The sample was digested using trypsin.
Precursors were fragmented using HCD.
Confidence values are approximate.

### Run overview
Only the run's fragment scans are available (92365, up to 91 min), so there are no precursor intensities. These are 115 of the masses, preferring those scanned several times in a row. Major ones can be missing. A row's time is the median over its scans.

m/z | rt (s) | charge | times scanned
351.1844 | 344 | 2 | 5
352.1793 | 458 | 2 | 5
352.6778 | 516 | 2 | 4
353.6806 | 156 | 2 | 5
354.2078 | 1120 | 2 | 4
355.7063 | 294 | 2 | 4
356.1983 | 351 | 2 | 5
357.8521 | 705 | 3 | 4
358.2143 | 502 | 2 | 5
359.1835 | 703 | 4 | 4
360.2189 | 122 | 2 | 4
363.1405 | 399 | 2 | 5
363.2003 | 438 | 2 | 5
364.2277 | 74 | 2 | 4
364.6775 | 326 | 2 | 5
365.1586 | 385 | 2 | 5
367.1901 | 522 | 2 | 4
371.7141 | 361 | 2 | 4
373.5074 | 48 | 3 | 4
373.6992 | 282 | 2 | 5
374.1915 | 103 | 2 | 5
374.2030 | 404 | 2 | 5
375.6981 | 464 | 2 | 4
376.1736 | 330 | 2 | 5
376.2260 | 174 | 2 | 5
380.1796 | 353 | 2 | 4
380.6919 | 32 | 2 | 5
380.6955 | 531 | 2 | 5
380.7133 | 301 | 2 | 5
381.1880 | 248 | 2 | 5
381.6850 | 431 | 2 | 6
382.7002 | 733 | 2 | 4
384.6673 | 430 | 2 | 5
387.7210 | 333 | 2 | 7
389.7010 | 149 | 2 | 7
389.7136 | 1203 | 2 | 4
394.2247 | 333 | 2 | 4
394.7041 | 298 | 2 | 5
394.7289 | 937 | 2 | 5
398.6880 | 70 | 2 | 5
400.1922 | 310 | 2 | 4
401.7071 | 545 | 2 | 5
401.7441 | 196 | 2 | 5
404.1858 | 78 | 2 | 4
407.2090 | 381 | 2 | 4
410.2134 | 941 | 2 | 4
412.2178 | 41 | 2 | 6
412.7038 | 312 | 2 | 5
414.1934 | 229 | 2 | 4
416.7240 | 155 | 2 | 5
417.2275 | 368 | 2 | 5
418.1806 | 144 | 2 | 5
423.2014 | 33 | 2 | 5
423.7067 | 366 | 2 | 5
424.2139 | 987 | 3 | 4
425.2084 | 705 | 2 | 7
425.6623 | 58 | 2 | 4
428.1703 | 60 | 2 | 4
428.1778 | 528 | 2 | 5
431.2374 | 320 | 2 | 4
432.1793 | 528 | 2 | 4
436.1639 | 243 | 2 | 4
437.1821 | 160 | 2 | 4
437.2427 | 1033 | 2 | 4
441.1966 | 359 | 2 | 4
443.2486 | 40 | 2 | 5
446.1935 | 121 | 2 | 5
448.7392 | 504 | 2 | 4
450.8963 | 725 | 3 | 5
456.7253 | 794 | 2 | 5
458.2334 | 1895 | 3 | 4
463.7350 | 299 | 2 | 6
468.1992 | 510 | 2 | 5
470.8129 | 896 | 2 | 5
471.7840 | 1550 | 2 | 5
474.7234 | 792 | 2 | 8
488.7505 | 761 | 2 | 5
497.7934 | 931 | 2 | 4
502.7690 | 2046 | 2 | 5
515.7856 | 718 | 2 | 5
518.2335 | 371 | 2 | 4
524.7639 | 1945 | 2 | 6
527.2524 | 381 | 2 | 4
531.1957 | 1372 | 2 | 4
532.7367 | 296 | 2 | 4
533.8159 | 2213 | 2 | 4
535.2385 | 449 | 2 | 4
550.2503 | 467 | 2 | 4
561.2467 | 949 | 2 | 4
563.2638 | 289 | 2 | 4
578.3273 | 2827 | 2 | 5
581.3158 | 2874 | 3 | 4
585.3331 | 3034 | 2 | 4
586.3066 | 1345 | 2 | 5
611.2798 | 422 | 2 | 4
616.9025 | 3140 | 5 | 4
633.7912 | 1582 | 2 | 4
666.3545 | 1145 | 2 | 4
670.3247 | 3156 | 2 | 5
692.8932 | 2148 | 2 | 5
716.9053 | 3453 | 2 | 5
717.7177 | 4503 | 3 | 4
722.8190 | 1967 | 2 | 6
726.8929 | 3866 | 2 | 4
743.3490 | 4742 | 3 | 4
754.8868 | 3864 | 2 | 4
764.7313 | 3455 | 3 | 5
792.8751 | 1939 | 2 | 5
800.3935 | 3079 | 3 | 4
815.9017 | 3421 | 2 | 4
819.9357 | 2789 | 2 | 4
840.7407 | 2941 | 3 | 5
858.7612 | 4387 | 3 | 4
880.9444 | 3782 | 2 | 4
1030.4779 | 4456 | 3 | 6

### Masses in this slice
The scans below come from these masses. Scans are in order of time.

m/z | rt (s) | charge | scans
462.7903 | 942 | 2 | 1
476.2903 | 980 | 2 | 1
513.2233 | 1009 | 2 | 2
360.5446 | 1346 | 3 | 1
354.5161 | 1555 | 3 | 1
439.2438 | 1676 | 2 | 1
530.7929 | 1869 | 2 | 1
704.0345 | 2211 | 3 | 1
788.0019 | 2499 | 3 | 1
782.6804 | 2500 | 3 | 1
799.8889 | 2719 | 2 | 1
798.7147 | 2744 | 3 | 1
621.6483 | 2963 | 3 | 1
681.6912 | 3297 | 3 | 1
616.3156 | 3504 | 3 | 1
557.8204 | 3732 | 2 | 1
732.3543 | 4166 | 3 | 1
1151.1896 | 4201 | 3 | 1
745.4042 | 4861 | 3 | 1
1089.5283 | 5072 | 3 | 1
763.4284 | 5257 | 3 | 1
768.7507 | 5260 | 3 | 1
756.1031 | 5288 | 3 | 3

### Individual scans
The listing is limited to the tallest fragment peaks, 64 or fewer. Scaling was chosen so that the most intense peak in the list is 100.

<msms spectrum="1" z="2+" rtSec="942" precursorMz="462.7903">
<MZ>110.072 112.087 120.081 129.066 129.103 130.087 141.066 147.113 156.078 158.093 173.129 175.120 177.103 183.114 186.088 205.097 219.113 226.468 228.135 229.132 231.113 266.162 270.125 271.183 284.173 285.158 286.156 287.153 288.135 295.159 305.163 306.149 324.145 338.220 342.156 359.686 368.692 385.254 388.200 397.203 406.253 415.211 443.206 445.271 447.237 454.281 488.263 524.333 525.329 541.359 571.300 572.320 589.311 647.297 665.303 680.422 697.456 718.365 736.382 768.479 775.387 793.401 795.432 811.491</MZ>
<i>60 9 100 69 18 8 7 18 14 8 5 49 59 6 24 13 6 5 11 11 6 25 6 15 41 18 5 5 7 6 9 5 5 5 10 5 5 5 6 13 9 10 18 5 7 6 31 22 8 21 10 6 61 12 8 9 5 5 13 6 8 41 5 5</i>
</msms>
Rank 1: LNGVPLRR
Assignment confidence: low, 55%
Close rivals: INGVPLRR, very low, 25%; INGVPIRR, very low, 10%
I/L variants: identical fragment masses.
Fragment annotation (top candidate): 175.120 [y1] | 524.333 [y4-NH3] | 541.359 [y4] | 285.158 [b3] | 271.183 [y4²⁺] | 228.135 [b2] | 406.253 [y7²⁺] | 112.087 [imm(R-NH3)] | 680.422 [y6-NH3] | 158.093 [y1-NH3] | 454.281 [prec-NH3²⁺] | 697.456 [y6] | 811.491 [y7]

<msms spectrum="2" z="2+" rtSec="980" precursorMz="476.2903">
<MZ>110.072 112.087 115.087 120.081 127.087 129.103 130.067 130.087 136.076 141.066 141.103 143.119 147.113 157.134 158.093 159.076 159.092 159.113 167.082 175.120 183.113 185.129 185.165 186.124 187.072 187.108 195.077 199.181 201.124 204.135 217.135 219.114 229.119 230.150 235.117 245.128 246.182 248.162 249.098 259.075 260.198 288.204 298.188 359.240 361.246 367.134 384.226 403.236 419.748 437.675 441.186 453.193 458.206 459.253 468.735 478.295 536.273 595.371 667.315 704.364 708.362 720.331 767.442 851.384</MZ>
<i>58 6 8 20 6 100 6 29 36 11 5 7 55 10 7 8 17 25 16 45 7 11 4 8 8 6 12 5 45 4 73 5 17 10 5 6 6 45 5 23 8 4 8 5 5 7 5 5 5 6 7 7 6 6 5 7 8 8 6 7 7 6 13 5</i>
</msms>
Rank 1: LAATHVALR
Assignment confidence: very high, 98%
Fragment annotation: 110.072 [imm(H)] | 175.120 [y1] | 767.442 [y7] | 185.129 [b2] | 157.134 [a2] | 595.371 [y5] | 298.188 [y5²⁺] | 158.093 [y1-NH3] | 112.087 [imm(R-NH3)] | 419.748 [y8²⁺] | 384.226 [y7²⁺] | 359.240 [y3] | 288.204 [y2]

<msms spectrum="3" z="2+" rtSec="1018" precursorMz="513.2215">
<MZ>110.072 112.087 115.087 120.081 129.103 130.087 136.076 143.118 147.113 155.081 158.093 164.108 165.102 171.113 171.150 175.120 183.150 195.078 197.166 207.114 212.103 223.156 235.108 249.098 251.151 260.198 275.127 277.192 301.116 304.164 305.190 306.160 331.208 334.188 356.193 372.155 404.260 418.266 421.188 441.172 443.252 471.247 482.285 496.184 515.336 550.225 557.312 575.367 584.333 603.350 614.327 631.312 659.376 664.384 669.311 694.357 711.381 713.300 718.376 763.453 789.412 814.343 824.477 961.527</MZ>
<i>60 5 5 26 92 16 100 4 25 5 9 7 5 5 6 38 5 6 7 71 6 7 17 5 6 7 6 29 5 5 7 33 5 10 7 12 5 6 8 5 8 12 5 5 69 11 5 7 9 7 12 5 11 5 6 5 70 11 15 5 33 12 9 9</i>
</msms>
Rank 1: NPTYEDMR
Assignment confidence: very high, 99%
Fragment annotation: 136.076 [imm(Y)] | 175.120 [y1] | 306.160 [y2] | 814.343 [y6] | 713.300 [y5] | 550.225 [y4] | 158.093 [y1-NH3] | 421.188 [y3] | 212.103 [b2] | 195.078 [b2-NH3] | 112.087 [imm(R-NH3)]
Apparently also in the isolation window: AYADNASALK, 2+, precursor 512.26. Ions: 147.113 [y1] | 235.108 [b2] | 260.198 [y2] | 418.266 [y4] | 603.350 [y6] | 718.376 [y7] | 789.412 [y8]

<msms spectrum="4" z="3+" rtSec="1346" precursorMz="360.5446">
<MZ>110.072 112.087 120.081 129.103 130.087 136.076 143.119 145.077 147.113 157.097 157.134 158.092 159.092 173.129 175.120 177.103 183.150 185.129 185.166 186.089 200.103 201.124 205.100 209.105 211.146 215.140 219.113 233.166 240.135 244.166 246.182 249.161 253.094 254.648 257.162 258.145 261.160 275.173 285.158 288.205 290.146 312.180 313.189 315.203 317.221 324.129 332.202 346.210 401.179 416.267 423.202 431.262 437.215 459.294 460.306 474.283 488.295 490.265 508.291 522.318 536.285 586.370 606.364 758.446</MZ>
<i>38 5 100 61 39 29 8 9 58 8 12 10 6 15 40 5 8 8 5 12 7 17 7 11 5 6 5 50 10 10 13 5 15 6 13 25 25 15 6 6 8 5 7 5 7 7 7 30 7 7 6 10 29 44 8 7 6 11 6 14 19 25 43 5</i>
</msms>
Rank 1: LAHDVLNAVK
Assignment confidence: very high, 99%
Fragment annotation: 129.103 [y1-H2O] | 147.113 [y1] | 130.087 [y1-NH3] | 110.072 [imm(H)] | 437.215 [b4] | 536.285 [b5] | 246.182 [y2] | 157.134 [a2] | 431.262 [y4] | 185.129 [b2] | 317.221 [y3] | 285.158 [NAV internal] | 423.202 [AHDV internal] | 508.291 [a5] | 758.446 [y7] | 219.113 [b4²⁺]

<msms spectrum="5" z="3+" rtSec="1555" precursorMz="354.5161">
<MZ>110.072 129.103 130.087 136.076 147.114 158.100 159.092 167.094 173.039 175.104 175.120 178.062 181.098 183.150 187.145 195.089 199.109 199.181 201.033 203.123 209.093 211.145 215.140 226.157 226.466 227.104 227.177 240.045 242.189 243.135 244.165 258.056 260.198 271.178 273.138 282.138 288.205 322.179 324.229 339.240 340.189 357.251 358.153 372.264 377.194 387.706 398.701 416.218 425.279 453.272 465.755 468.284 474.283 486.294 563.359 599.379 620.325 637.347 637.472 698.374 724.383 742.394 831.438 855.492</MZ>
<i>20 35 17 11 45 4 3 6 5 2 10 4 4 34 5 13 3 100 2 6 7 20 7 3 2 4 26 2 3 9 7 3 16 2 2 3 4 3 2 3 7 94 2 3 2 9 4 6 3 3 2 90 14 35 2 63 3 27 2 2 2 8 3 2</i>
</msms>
Rank 1: MVGHYWLR
Assignment confidence: high, 90%
Fragment annotation: 637.347 [y4] | 110.072 [imm(H)] | 474.283 [y3] | 136.076 [imm(Y)] | 175.120 [y1] | 387.706 [y5²⁺] | 416.218 [y6²⁺] | 203.123 [a2] | 288.205 [y2] | 620.325 [y4-NH3] | 159.092 [imm(W)] | 831.438 [y6] | 271.178 [y2-NH3] | 465.755 [y7²⁺]

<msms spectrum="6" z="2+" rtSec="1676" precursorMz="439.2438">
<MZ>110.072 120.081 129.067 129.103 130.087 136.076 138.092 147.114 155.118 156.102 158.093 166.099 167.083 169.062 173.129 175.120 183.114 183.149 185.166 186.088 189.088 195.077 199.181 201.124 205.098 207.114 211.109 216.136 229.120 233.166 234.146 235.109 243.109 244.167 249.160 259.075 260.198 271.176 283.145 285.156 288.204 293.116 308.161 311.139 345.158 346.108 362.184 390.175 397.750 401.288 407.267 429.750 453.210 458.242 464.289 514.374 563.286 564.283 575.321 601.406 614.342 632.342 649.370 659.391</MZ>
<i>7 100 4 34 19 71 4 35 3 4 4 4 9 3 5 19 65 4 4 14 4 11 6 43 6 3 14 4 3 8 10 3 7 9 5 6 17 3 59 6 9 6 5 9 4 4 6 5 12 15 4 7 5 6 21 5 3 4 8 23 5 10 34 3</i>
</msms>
Rank 1: EVGQGFLK
Assignment confidence: very high, 99%
Fragment annotation: 120.081 [imm(F)] | 201.124 [a2] | 147.114 [y1] | 649.370 [y6] | 129.103 [y1-H2O] | 464.289 [y4] | 130.087 [y1-NH3] | 260.198 [y2] | 211.109 [b2-H2O] | 632.342 [y6-NH3] | 575.321 [y5-NH3] | 243.109 [GQG internal] | 285.156 [VGQ internal] | 453.210 [b5-H2O] | 407.267 [y3] | 229.120 [b2]

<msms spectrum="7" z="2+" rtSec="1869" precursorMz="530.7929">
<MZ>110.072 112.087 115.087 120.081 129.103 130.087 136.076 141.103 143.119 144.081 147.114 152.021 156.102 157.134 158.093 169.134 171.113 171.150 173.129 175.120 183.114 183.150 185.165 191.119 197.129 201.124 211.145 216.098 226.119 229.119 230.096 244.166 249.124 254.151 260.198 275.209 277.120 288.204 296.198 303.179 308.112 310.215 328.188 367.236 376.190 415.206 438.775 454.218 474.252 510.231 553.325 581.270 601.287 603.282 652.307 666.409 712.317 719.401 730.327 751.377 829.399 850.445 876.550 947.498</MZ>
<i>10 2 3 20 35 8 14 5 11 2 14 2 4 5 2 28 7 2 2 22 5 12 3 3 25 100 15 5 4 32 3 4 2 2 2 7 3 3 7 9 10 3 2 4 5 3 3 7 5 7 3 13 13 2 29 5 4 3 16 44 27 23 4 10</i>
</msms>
Rank 1: IPVVAAGYDR
Assignment confidence: very high, 99%
Fragment annotation: 751.377 [y7] | 652.307 [y6] | 850.445 [y8] | 175.120 [y1] | 211.145 [b2] | 136.076 [imm(Y)] | 581.270 [y5] | 183.150 [a2] | 947.498 [y9] | 296.198 [PVV internal] | 510.231 [y4] | 376.190 [y7²⁺] | 474.252 [y9²⁺] | 367.236 [PVVA internal] | 310.215 [b3] | 158.093 [y1-NH3] | 112.087 [imm(R-NH3)]

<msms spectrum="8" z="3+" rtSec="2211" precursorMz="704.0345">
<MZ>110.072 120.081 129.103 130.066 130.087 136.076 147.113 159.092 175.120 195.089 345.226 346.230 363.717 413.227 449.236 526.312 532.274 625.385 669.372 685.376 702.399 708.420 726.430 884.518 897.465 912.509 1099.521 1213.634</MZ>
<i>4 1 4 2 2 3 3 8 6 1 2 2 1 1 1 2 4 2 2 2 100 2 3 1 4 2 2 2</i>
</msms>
Rank 1: RAGQIVTWVSDPMHGNTIK
Assignment confidence: very high, 99%
Fragment annotation: 159.092 [imm(W)] | 110.072 [imm(H)] | 129.103 [y1-H2O] | 897.465 [y8] | 726.430 [b7] | 147.113 [y1] | 1099.521 [y10] | 912.509 [b8] | 130.087 [y1-NH3] | 1213.634 [b11] | 526.312 [b5] | 669.372 [y6] | 625.385 [b6] | 708.420 [b7-H2O] | 449.236 [y8²⁺] | 363.717 [b7²⁺] | 413.227 [b4] | 884.518 [a8]

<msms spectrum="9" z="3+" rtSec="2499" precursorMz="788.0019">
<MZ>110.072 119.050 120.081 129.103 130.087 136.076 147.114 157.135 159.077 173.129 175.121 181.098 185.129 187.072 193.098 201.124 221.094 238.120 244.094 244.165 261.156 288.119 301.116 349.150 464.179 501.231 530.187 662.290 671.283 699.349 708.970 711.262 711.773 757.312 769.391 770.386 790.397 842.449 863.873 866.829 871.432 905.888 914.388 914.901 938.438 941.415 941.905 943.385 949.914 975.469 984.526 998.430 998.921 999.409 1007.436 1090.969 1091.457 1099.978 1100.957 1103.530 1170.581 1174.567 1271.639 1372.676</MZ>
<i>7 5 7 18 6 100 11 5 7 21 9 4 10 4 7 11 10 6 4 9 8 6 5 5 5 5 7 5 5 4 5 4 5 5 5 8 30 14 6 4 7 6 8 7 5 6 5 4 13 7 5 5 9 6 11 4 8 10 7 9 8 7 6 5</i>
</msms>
Rank 1: YGQDATNVGDEGGFAPNIQENK with a calcium ion in place of two protons (+37.947 Da); the site is not settled
Assignment confidence: high, 90%
Fragment annotation: 136.076 [imm(Y)] | 129.103 [y1-H2O] | 842.449 [y7] | 949.914 [y18²⁺] | 1007.436 [y19²⁺] | 147.114 [y1] | 1099.978 [y21²⁺] | 221.094 [b2] | 998.921 [y19-NH3²⁺] | 261.156 [y2] | 1091.457 [y21-NH3²⁺] | 914.388 [y17²⁺] | 193.098 [a2] | 159.077 [DA-CO internal] | 120.081 [imm(F)] | 1174.567 [y11] | 130.087 [y1-NH3] | 941.415 [y18-NH3²⁺] | 863.873 [y16²⁺] | 288.119 [DAT internal] | 905.888 [y17-NH3²⁺] | 662.290 [y12-H2O²⁺] | 349.150 [b3] | 671.283 [y12²⁺] | 301.116 [GQD internal] | 998.430 [y19-H2O²⁺] | 757.312 [y14²⁺] | 501.231 [y4-NH3] | 464.179 [b4] | 187.072 [DA internal] | 244.094 [QD internal] | 1090.969 [y21-H2O²⁺]

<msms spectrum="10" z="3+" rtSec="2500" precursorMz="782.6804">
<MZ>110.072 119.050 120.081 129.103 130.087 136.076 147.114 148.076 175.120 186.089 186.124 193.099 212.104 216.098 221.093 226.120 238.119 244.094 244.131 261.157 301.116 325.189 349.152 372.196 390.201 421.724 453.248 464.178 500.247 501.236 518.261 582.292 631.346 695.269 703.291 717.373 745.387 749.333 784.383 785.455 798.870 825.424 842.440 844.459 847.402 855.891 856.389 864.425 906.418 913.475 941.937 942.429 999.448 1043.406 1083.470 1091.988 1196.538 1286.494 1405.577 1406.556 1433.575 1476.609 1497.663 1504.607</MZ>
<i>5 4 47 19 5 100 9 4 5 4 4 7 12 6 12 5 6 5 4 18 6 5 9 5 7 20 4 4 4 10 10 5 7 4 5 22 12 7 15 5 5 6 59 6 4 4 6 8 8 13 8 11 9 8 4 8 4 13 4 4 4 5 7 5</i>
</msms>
Relative to scan 9, this peptide measures about 15.96 Da lighter. The peaks in common include that scan's b2, b3, b4, y1, y2 and y7. Moved by the same mass, divided by the ion's charge: that scan's y14²⁺ to 749.333, y16²⁺ to 855.891, y17²⁺ to 906.418, y18²⁺ to 941.937, y19²⁺ to 999.448.
Rank 1: YGQDATNVGDEGGFAPNIQENK with a sodium ion in place of a proton (+21.982 Da) (unlocalised)
Assignment confidence: high, 90%
Fragment annotation: 136.076 [imm(Y)] | 842.440 [y7] | 120.081 [imm(F)] | 421.724 [y7²⁺] | 129.103 [y1-H2O] | 261.157 [y2] | 913.475 [y8] | 1286.494 [b13] | 745.387 [y6] | 212.104 [PN internal] | 221.093 [b2] | 501.236 [y4-NH3] | 518.261 [y4] | 147.114 [y1] | 999.448 [y19²⁺] | 349.152 [b3] | 1043.406 [b10] | 1091.988 [y21²⁺] | 941.937 [y18²⁺] | 906.418 [y17²⁺] | 631.346 [y5] | 193.099 [a2] | 1497.663 [y14] | 749.333 [y14²⁺] | 390.201 [y3] | 216.098 [TN internal] | 856.389 [y16²⁺ 13C] | 301.116 [GQD internal] | 130.087 [y1-NH3] | 582.292 [PNIQE internal] | 244.094 [QD internal] | 1476.609 [a15] | 1504.607 [b15] | 325.189 [PNI internal] | 798.870 [y15²⁺] | 453.248 [PNIQ internal] | 244.131 [y2-NH3] | 855.891 [y16²⁺] | 186.089 [GQ internal] | 1083.470 [y21-NH3²⁺] | 464.178 [b4] | 500.247 [y4-H2O] | 1405.577 [a14] | 1433.575 [b14]

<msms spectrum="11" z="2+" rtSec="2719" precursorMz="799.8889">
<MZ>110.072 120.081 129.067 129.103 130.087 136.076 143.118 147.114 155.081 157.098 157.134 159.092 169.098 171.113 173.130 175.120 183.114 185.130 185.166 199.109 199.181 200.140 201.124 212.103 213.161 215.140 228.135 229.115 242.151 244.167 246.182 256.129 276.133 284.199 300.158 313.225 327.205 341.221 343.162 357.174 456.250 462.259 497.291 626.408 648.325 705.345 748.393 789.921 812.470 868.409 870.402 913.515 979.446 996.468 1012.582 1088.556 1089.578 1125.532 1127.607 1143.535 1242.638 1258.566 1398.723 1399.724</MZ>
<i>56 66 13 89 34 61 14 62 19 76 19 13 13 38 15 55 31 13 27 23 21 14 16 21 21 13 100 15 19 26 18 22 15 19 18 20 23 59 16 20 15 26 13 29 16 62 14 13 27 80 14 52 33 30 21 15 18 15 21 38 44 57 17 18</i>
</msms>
Rank 1: VGALDFQYGGESEVK
Assignment confidence: very high, 99%
Fragment annotation: 228.135 [b3] | 129.103 [a2] | 868.409 [y8] | 157.098 [b2] | 120.081 [imm(F)] | 705.345 [y7] | 147.114 [y1] | 136.076 [imm(Y)] | 341.221 [b4] | 1258.566 [y11] | 1143.535 [y10] | 130.087 [y1-NH3] | 979.446 [y9-NH3] | 996.468 [y9] | 462.259 [y4] | 313.225 [a4] | 242.151 [GAL internal] | 157.134 [AL-CO internal] | 300.158 [ALD internal] | 246.182 [y2] | 648.325 [y6] | 1125.532 [y10-H2O] | 276.133 [FQ internal] | 456.250 [b5] | 200.140 [a3] | 129.067 [GA internal] | 185.130 [AL internal]

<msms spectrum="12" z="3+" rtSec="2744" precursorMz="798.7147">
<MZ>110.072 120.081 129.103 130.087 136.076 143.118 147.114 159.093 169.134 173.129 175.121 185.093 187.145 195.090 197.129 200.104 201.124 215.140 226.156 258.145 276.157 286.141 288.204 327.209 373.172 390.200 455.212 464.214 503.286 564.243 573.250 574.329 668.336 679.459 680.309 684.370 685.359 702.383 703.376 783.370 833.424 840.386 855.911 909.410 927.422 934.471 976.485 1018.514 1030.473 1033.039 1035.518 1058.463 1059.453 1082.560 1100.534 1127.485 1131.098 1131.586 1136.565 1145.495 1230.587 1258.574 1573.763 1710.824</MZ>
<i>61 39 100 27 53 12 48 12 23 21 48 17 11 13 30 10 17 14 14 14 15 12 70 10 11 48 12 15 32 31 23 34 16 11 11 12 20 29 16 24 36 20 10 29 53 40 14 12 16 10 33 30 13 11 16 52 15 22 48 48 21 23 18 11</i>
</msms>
Rank 1: LGRPEDDGSMSITTTMQAINEK
Assignment confidence: very high, 99%
Fragment annotation: 129.103 [y1-H2O] | 927.422 [b9] | 1127.485 [b11-H2O] | 1145.495 [b11] | 1136.565 [y10] | 147.114 [y1] | 390.200 [y3] | 934.471 [y8] | 833.424 [y7] | 1035.518 [y9] | 503.286 [y4] | 564.243 [b11-H2O²⁺] | 1058.463 [b10] | 197.129 [IT-H2O internal] | 909.410 [b9-H2O] | 702.383 [y6] | 130.087 [y1-NH3] | 783.370 [b7] | 573.250 [b11²⁺] | 1258.574 [b12] | 173.129 [SI-CO internal] | 1230.587 [a12] | 685.359 [y6-NH3] | 840.386 [b8] | 201.124 [SI internal] | 1030.473 [a10] | 668.336 [b6] | 464.214 [b9²⁺] | 276.157 [y2] | 258.145 [y2-H2O] | 215.140 [IT internal] | 143.118 [a2] | 684.370 [y6-H2O] | 455.212 [b9-H2O²⁺] | 187.145 [IT-CO internal] | 373.172 [y3-NH3] | 200.104 [QA internal]

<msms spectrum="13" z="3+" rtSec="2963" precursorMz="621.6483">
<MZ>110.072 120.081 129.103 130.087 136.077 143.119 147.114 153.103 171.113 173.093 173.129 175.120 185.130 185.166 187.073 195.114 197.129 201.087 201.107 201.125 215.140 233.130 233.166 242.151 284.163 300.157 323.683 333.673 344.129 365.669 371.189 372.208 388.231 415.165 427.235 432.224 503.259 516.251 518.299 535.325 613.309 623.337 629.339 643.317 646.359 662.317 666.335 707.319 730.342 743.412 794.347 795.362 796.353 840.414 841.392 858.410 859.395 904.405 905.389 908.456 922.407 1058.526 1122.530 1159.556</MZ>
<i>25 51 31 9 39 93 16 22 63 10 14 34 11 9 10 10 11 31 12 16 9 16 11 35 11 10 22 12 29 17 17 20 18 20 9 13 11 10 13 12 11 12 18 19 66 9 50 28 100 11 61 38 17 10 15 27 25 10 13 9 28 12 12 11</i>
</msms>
Rank 1: GLAEVGLTSLQSGM(ox)DNVR
Assignment confidence: very high, 99%
Fragment annotation: 143.119 [a2] | 171.113 [b2] | 794.347 [y7] | 242.151 [b3] | 175.120 [y1] | 922.407 [y8] | 707.319 [y6] | 858.410 [y8-CH4SO] | 153.103 [b2-H2O] | 643.317 [y6-CH4SO] | 388.231 [y3] | 905.389 [y8-NH3] | 1122.530 [y10] | 1058.526 [y10-CH4SO] | 503.259 [y4] | 300.157 [AEV internal] | 904.405 [y8-H2O]

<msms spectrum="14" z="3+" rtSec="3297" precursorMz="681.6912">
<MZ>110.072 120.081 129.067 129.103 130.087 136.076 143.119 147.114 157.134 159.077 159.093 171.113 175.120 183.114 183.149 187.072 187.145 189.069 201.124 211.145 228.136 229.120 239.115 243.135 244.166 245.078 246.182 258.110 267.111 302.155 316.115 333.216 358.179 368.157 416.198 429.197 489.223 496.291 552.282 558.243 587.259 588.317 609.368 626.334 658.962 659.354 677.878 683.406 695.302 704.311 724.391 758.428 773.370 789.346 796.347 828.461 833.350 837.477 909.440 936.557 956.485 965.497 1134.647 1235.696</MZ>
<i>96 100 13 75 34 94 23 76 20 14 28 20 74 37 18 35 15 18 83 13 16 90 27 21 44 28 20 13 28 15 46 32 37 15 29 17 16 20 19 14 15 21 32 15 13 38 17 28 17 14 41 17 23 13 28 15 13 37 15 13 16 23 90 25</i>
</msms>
Rank 1: IDEAIEHTPTVIDLYSVK
Assignment confidence: very high, 99%
Fragment annotation: 110.072 [imm(H)] | 136.076 [imm(Y)] | 1134.647 [y10] | 229.120 [b2] | 201.124 [a2] | 147.114 [y1] | 129.103 [y1-H2O] | 316.115 [DEA internal] | 724.391 [y6] | 837.477 [y7] | 130.087 [y1-NH3] | 333.216 [y3] | 609.368 [y5] | 267.111 [EH internal] | 245.078 [DE internal] | 239.115 [HT internal] | 1235.696 [y11] | 965.497 [y17²⁺] | 243.135 [IE internal] | 246.182 [y2] | 677.878 [y12-H2O²⁺] | 429.197 [b4] | 956.485 [y17-H2O²⁺] | 909.440 [b8] | 368.157 [EHT internal]

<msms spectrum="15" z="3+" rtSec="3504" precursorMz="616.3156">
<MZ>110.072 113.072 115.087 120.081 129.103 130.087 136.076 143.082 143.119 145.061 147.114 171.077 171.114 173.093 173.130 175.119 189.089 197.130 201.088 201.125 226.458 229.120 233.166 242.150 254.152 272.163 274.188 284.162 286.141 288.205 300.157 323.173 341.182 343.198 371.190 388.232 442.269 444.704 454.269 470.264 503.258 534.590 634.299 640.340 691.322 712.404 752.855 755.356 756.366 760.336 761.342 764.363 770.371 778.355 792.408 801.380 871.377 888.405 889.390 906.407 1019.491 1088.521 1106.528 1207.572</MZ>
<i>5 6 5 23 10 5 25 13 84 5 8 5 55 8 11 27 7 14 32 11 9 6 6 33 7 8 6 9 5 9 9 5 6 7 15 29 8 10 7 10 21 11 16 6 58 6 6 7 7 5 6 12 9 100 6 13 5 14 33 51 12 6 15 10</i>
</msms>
Against scan 13, this peptide measures about 16.00 Da lighter. Recurring here: scan 13's b2, b3, y1, y3 and y4. Moved by the same mass: that scan's y6 to 691.322, y7 to 778.355, y8 to 906.407, y10 to 1106.528.
Rank 1: GLAEVGLTSLQSGMDNVR
Assignment confidence: very high, 99%
Fragment annotation: 778.355 [y7] | 143.119 [a2] | 691.322 [y6] | 171.114 [b2] | 906.407 [y8] | 889.390 [y8-NH3] | 242.150 [b3] | 201.088 [AE internal] | 388.232 [y3] | 175.119 [y1] | 503.258 [y4] | 634.299 [y5] | 371.190 [b4] | 1106.528 [y10] | 888.405 [y8-H2O] | 1019.491 [y9] | 201.125 [SL internal] | 173.130 [SL-CO internal] | 444.704 [y8-H2O²⁺] | 1207.572 [y11] | 470.264 [b5] | 300.157 [AEV internal] | 173.093 [AE-CO internal] | 442.269 [a5] | 272.163 [GLT internal] | 254.152 [GLT-H2O internal] | 343.198 [a4] | 189.089 [TS internal] | 1088.521 [y10-H2O] | 274.188 [y2] | 229.120 [EV internal] | 286.141 [EVG internal] | 171.077 [TS-H2O internal] | 145.061 [SG internal] | 760.336 [y7-H2O]

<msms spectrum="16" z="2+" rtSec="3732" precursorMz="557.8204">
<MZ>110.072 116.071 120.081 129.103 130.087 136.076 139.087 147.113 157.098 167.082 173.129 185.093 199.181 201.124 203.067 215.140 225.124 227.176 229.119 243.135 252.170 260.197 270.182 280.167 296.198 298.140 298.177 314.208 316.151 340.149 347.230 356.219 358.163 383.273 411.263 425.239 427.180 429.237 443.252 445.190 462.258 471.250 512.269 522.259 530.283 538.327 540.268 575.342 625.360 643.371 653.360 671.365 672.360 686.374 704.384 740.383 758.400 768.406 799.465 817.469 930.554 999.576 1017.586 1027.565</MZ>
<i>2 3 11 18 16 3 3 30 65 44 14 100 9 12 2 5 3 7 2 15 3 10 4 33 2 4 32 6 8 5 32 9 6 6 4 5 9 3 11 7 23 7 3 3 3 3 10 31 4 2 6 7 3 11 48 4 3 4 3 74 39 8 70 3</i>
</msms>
Rank 1: PSIIELDSLK
Assignment confidence: very high, 99%
Fragment annotation: 185.093 [b2] | 817.469 [y7] | 1017.586 [y9] | 157.098 [a2] | 704.384 [y6] | 167.082 [b2-H2O] | 930.554 [y8] | 280.167 [b3-H2O] | 298.177 [b3] | 347.230 [y3] | 575.342 [y5] | 147.113 [y1] | 462.258 [y4] | 129.103 [y1-H2O] | 130.087 [y1-NH3] | 243.135 [IE internal] | 173.129 [SI-CO internal] | 201.124 [SI internal] | 686.374 [y6-H2O] | 443.252 [SIIE internal] | 260.197 [y2] | 356.219 [IIE internal] | 199.181 [II-CO internal] | 316.151 [LDS internal] | 999.576 [y9-H2O] | 471.250 [IELD internal] | 227.176 [II internal] | 314.208 [SII internal] | 358.163 [ELD internal] | 215.140 [IE-CO internal] | 340.149 [ELD-H2O internal] | 298.140 [LDS-H2O internal] | 270.182 [a3] | 411.263 [b4] | 225.124 [IE-H2O internal] | 799.465 [y7-H2O] | 429.237 [LDSL internal] | 229.119 [LD internal] | 203.067 [DS internal] | 296.198 [SII-H2O internal]

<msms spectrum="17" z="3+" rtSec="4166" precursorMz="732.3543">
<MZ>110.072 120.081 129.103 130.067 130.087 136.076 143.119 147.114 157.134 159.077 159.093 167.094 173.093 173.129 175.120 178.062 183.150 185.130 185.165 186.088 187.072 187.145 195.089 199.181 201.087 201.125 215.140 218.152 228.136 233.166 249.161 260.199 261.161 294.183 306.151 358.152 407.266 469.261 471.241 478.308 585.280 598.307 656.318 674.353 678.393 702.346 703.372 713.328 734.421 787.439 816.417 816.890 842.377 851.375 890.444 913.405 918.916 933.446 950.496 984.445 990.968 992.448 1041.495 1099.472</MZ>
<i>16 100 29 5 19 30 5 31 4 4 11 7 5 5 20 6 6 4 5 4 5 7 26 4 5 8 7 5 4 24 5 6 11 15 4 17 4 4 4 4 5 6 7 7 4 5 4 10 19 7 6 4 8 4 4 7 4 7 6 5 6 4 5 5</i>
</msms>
Rank 1: LTDSFLDGTSSVYLEELQR plus a sodium ion in place of a proton (+21.982 Da), site not determined
Assignment confidence: low, 40%
Fragment annotation: 120.081 [imm(F)] | 136.076 [imm(Y)] | 175.120 [y1] | 187.145 [a2] | 215.140 [b2] | 674.353 [y5] | 787.439 [y6] | 933.446 [y16²⁺] | 816.417 [y14²⁺] | 990.968 [y17²⁺] | 950.496 [y7] | 1041.495 [y18²⁺]

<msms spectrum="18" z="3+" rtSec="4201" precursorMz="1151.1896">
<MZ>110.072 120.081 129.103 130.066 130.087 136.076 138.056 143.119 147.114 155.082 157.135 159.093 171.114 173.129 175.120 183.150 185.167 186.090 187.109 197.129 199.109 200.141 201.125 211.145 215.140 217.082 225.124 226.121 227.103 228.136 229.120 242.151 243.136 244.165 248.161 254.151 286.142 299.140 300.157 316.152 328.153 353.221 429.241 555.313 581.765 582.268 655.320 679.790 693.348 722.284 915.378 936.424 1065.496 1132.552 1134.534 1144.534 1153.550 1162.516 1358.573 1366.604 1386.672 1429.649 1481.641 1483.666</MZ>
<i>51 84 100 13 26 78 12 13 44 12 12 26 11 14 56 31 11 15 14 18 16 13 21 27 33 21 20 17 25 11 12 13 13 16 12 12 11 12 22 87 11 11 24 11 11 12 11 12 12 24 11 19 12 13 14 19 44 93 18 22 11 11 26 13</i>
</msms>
Rank 1: TDVLPETTGNEEESVNAAIDGFPETIDDEDTK
Assignment confidence: high, 90%
Fragment annotation: 129.103 [y1-H2O] | 1162.516 [y10] | 316.152 [b3] | 120.081 [imm(F)] | 147.114 [y1] | 1481.641 [y13] | 130.087 [y1-NH3] | 722.284 [y6] | 429.241 [b4] | 300.157 [AID internal] | 1366.604 [y12] | 217.082 [b2] | 936.424 [y8] | 582.268 [y10²⁺ 13C] | 248.161 [y2] | 581.765 [y10²⁺] | 286.142 [IDG internal] | 328.153 [PET internal] | 655.320 [b6]

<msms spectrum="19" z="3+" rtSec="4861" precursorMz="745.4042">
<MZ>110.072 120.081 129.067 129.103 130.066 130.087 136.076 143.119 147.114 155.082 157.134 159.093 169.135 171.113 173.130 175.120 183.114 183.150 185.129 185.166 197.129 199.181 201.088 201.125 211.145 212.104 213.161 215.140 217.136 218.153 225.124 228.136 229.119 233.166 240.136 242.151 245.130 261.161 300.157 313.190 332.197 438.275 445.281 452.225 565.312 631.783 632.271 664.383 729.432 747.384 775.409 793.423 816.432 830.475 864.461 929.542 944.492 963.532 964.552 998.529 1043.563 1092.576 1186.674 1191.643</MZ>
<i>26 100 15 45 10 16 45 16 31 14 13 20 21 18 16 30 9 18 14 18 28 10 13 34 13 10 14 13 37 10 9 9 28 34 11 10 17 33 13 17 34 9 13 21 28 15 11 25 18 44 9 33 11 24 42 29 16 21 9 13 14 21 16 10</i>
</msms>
Rank 1: LAQLFDQAGVVEVAEVIYNR
Assignment confidence: high, 90%
Fragment annotation: 120.081 [imm(F)] | 136.076 [imm(Y)] | 864.461 [y7] | 793.423 [y6] | 175.120 [y1] | 565.312 [y4] | 664.383 [y5] | 963.532 [y8] | 452.225 [y3] | 1092.576 [y9] | 313.190 [b3] | 944.492 [b9] | 1043.563 [b10] | 185.129 [b2] | 300.157 [EVA internal] | 157.134 [a2] | 816.432 [b7] | 1191.643 [y10] | 775.409 [y6-H2O] | 228.136 [AGV internal]

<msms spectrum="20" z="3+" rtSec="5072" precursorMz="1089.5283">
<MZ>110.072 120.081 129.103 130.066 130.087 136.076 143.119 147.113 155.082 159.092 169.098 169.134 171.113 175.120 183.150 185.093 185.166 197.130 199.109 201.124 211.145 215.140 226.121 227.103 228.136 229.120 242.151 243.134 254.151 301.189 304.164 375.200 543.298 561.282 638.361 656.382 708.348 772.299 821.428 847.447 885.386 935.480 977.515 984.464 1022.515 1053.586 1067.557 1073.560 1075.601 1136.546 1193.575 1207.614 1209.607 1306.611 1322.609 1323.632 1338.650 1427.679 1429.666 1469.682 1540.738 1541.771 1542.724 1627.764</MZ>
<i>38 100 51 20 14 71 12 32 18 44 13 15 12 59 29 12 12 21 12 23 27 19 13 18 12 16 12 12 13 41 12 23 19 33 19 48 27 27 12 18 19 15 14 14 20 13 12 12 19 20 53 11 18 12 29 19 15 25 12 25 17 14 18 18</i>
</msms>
Rank 1: KEWVLPEIDSDDIVSAFEGNSNLFWAER
Assignment confidence: very high, 99%
Fragment annotation: 120.081 [imm(F)] | 175.120 [y1] | 1193.575 [y10] | 656.382 [b5] | 159.092 [imm(W)] | 561.282 [y4] | 183.150 [LP-CO internal] | 1322.609 [y11] | 211.145 [LP internal] | 708.348 [y5] | 1427.679 [b12] | 1469.682 [y12] | 375.200 [y3] | 201.124 [ID-CO internal] | 1022.515 [y8] | 1136.546 [y9] | 543.298 [b4] | 638.361 [b5-H2O] | 215.140 [EI-CO internal] | 227.103 [PE internal] | 1627.764 [y14] | 1540.738 [b13] | 229.120 [ID internal] | 935.480 [y7] | 199.109 [PE-CO internal] | 243.134 [EI internal] | 304.164 [y2] | 228.136 [NL internal] | 821.428 [y6]

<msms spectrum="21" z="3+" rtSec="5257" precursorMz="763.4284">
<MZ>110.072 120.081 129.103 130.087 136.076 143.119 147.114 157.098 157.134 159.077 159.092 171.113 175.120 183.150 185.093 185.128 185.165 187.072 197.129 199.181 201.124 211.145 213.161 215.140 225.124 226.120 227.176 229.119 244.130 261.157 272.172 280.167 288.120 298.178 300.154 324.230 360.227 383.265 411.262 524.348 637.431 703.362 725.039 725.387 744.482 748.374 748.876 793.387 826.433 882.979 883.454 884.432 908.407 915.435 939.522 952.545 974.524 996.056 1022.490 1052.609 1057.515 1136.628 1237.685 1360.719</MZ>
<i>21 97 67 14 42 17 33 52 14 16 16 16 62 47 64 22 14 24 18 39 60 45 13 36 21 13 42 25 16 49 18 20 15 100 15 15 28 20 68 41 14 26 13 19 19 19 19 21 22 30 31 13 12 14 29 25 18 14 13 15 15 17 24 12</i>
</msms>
Rank 1: SPLLIIAEDVTGEALATLVVNK, carrying a sodium ion in place of a proton (+21.982 Da) at an undetermined site
Assignment confidence: high, 90%
Fragment annotation: 298.178 [b3] | 411.262 [b4] | 129.103 [y1-H2O] | 185.093 [b2] | 157.098 [a2] | 261.157 [y2] | 524.348 [b5] | 147.114 [y1] | 882.979 [y17²⁺] | 939.522 [y18²⁺] | 360.227 [y3] | 952.545 [b9] | 1237.685 [y12] | 826.433 [y16²⁺] | 280.167 [b3-H2O] | 383.265 [a4] | 1136.628 [y11] | 244.130 [y2-NH3] | 324.230 [PLL internal] | 1052.609 [y20²⁺] | 996.056 [y19²⁺] | 130.087 [y1-NH3] | 637.431 [b6] | 1360.719 [b13]

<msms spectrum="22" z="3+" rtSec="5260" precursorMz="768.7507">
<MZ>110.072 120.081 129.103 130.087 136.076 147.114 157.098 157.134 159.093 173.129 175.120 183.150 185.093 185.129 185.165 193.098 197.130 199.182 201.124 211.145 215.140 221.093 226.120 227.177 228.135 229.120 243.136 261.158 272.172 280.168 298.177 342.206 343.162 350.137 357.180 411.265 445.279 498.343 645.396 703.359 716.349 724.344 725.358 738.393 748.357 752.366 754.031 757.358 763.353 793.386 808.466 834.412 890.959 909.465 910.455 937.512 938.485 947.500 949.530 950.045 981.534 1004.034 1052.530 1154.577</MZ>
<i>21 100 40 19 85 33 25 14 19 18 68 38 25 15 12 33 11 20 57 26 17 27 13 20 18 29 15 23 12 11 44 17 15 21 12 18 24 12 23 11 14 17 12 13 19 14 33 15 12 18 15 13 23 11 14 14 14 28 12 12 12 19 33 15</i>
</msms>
Rank 1: SPLLIIAEDVTGEALATLVVNK + a calcium ion in place of two protons (+37.947 Da) (site open)
Assignment confidence: low, 40%
Fragment annotation: 298.177 [b3] | 129.103 [y1-H2O] | 147.114 [y1] | 947.500 [y18²⁺] | 157.098 [a2] | 185.093 [b2] | 890.959 [y17²⁺] | 261.158 [y2] | 130.087 [y1-NH3] | 1004.034 [y19²⁺] | 411.265 [b4] | 834.412 [y16²⁺] | 280.168 [b3-H2O]

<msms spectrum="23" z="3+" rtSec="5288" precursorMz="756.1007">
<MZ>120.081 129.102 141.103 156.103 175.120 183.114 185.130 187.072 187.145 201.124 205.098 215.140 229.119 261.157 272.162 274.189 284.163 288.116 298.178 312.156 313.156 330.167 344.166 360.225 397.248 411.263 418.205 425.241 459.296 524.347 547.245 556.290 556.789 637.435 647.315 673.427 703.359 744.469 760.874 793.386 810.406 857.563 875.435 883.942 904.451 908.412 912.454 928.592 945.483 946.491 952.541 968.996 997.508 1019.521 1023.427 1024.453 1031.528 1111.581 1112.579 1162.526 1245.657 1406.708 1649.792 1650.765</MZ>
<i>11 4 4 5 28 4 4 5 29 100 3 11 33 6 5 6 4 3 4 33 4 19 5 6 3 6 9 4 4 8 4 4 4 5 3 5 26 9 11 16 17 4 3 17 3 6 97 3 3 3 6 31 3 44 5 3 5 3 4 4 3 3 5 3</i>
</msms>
Against scan 21, the neutral mass is about 21.98 Da lighter. Shared peaks include scan 21's b3, b4, b5, b6, b9, y2 and y3.
Rank 1: SPLLIIAEDVTGEALATLVVNK
Assignment confidence: high, 85%
Fragment annotation: 744.469 [y7] | 524.347 [b5] | 952.541 [b9] | 261.157 [y2] | 411.263 [b4] | 360.225 [y3] | 673.427 [y6] | 637.435 [b6] | 129.102 [y1-H2O] | 298.178 [b3] | 459.296 [y4] | 928.592 [y9]
Apparently also in the isolation window: DITLGFVDLLRDDFVEQDR, 3+, precursor 756.06. Ions: 175.120 [y1] | 229.119 [b2] | 330.167 [b3] | 418.205 [y3] | 793.386 [y6] | 908.412 [y7]

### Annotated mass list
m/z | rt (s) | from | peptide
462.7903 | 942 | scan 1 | LNGVPLRR (I or L uncertain)
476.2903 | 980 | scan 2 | LAATHVALR
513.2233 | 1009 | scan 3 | NPTYEDMR
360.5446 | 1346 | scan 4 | LAHDVLNAVK
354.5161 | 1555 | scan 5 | MVGHYWLR
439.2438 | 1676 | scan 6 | EVGQGFLK
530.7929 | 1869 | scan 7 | IPVVAAGYDR
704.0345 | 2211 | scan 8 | RAGQIVTWVSDPMHGNTIK
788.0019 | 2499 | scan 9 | YGQDATNVGDEGGFAPNIQENK plus a calcium ion in place of two protons (+37.947 Da), site not determined
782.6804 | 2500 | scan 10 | YGQDATNVGDEGGFAPNIQENK, carrying a sodium ion in place of a proton (+21.982 Da) at an undetermined site
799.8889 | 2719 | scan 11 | VGALDFQYGGESEVK
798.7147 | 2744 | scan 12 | LGRPEDDGSMSITTTMQAINEK
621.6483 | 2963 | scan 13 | GLAEVGLTSLQSGM(ox)DNVR
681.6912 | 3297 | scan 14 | IDEAIEHTPTVIDLYSVK
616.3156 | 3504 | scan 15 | GLAEVGLTSLQSGMDNVR
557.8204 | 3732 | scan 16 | PSIIELDSLK
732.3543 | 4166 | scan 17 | LTDSFLDGTSSVYLEELQR, carrying a sodium ion in place of a proton (+21.982 Da) at an undetermined site (only a guess)
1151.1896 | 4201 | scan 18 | TDVLPETTGNEEESVNAAIDGFPETIDDEDTK
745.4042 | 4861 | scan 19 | LAQLFDQAGVVEVAEVIYNR
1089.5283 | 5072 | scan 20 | KEWVLPEIDSDDIVSAFEGNSNLFWAER
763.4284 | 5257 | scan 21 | SPLLIIAEDVTGEALATLVVNK with a sodium ion in place of a proton (+21.982 Da) (unlocalised)
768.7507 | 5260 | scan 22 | SPLLIIAEDVTGEALATLVVNK and a calcium ion in place of two protons (+37.947 Da), position not fixed by the fragments (only a guess)
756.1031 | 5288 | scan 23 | SPLLIIAEDVTGEALATLVVNK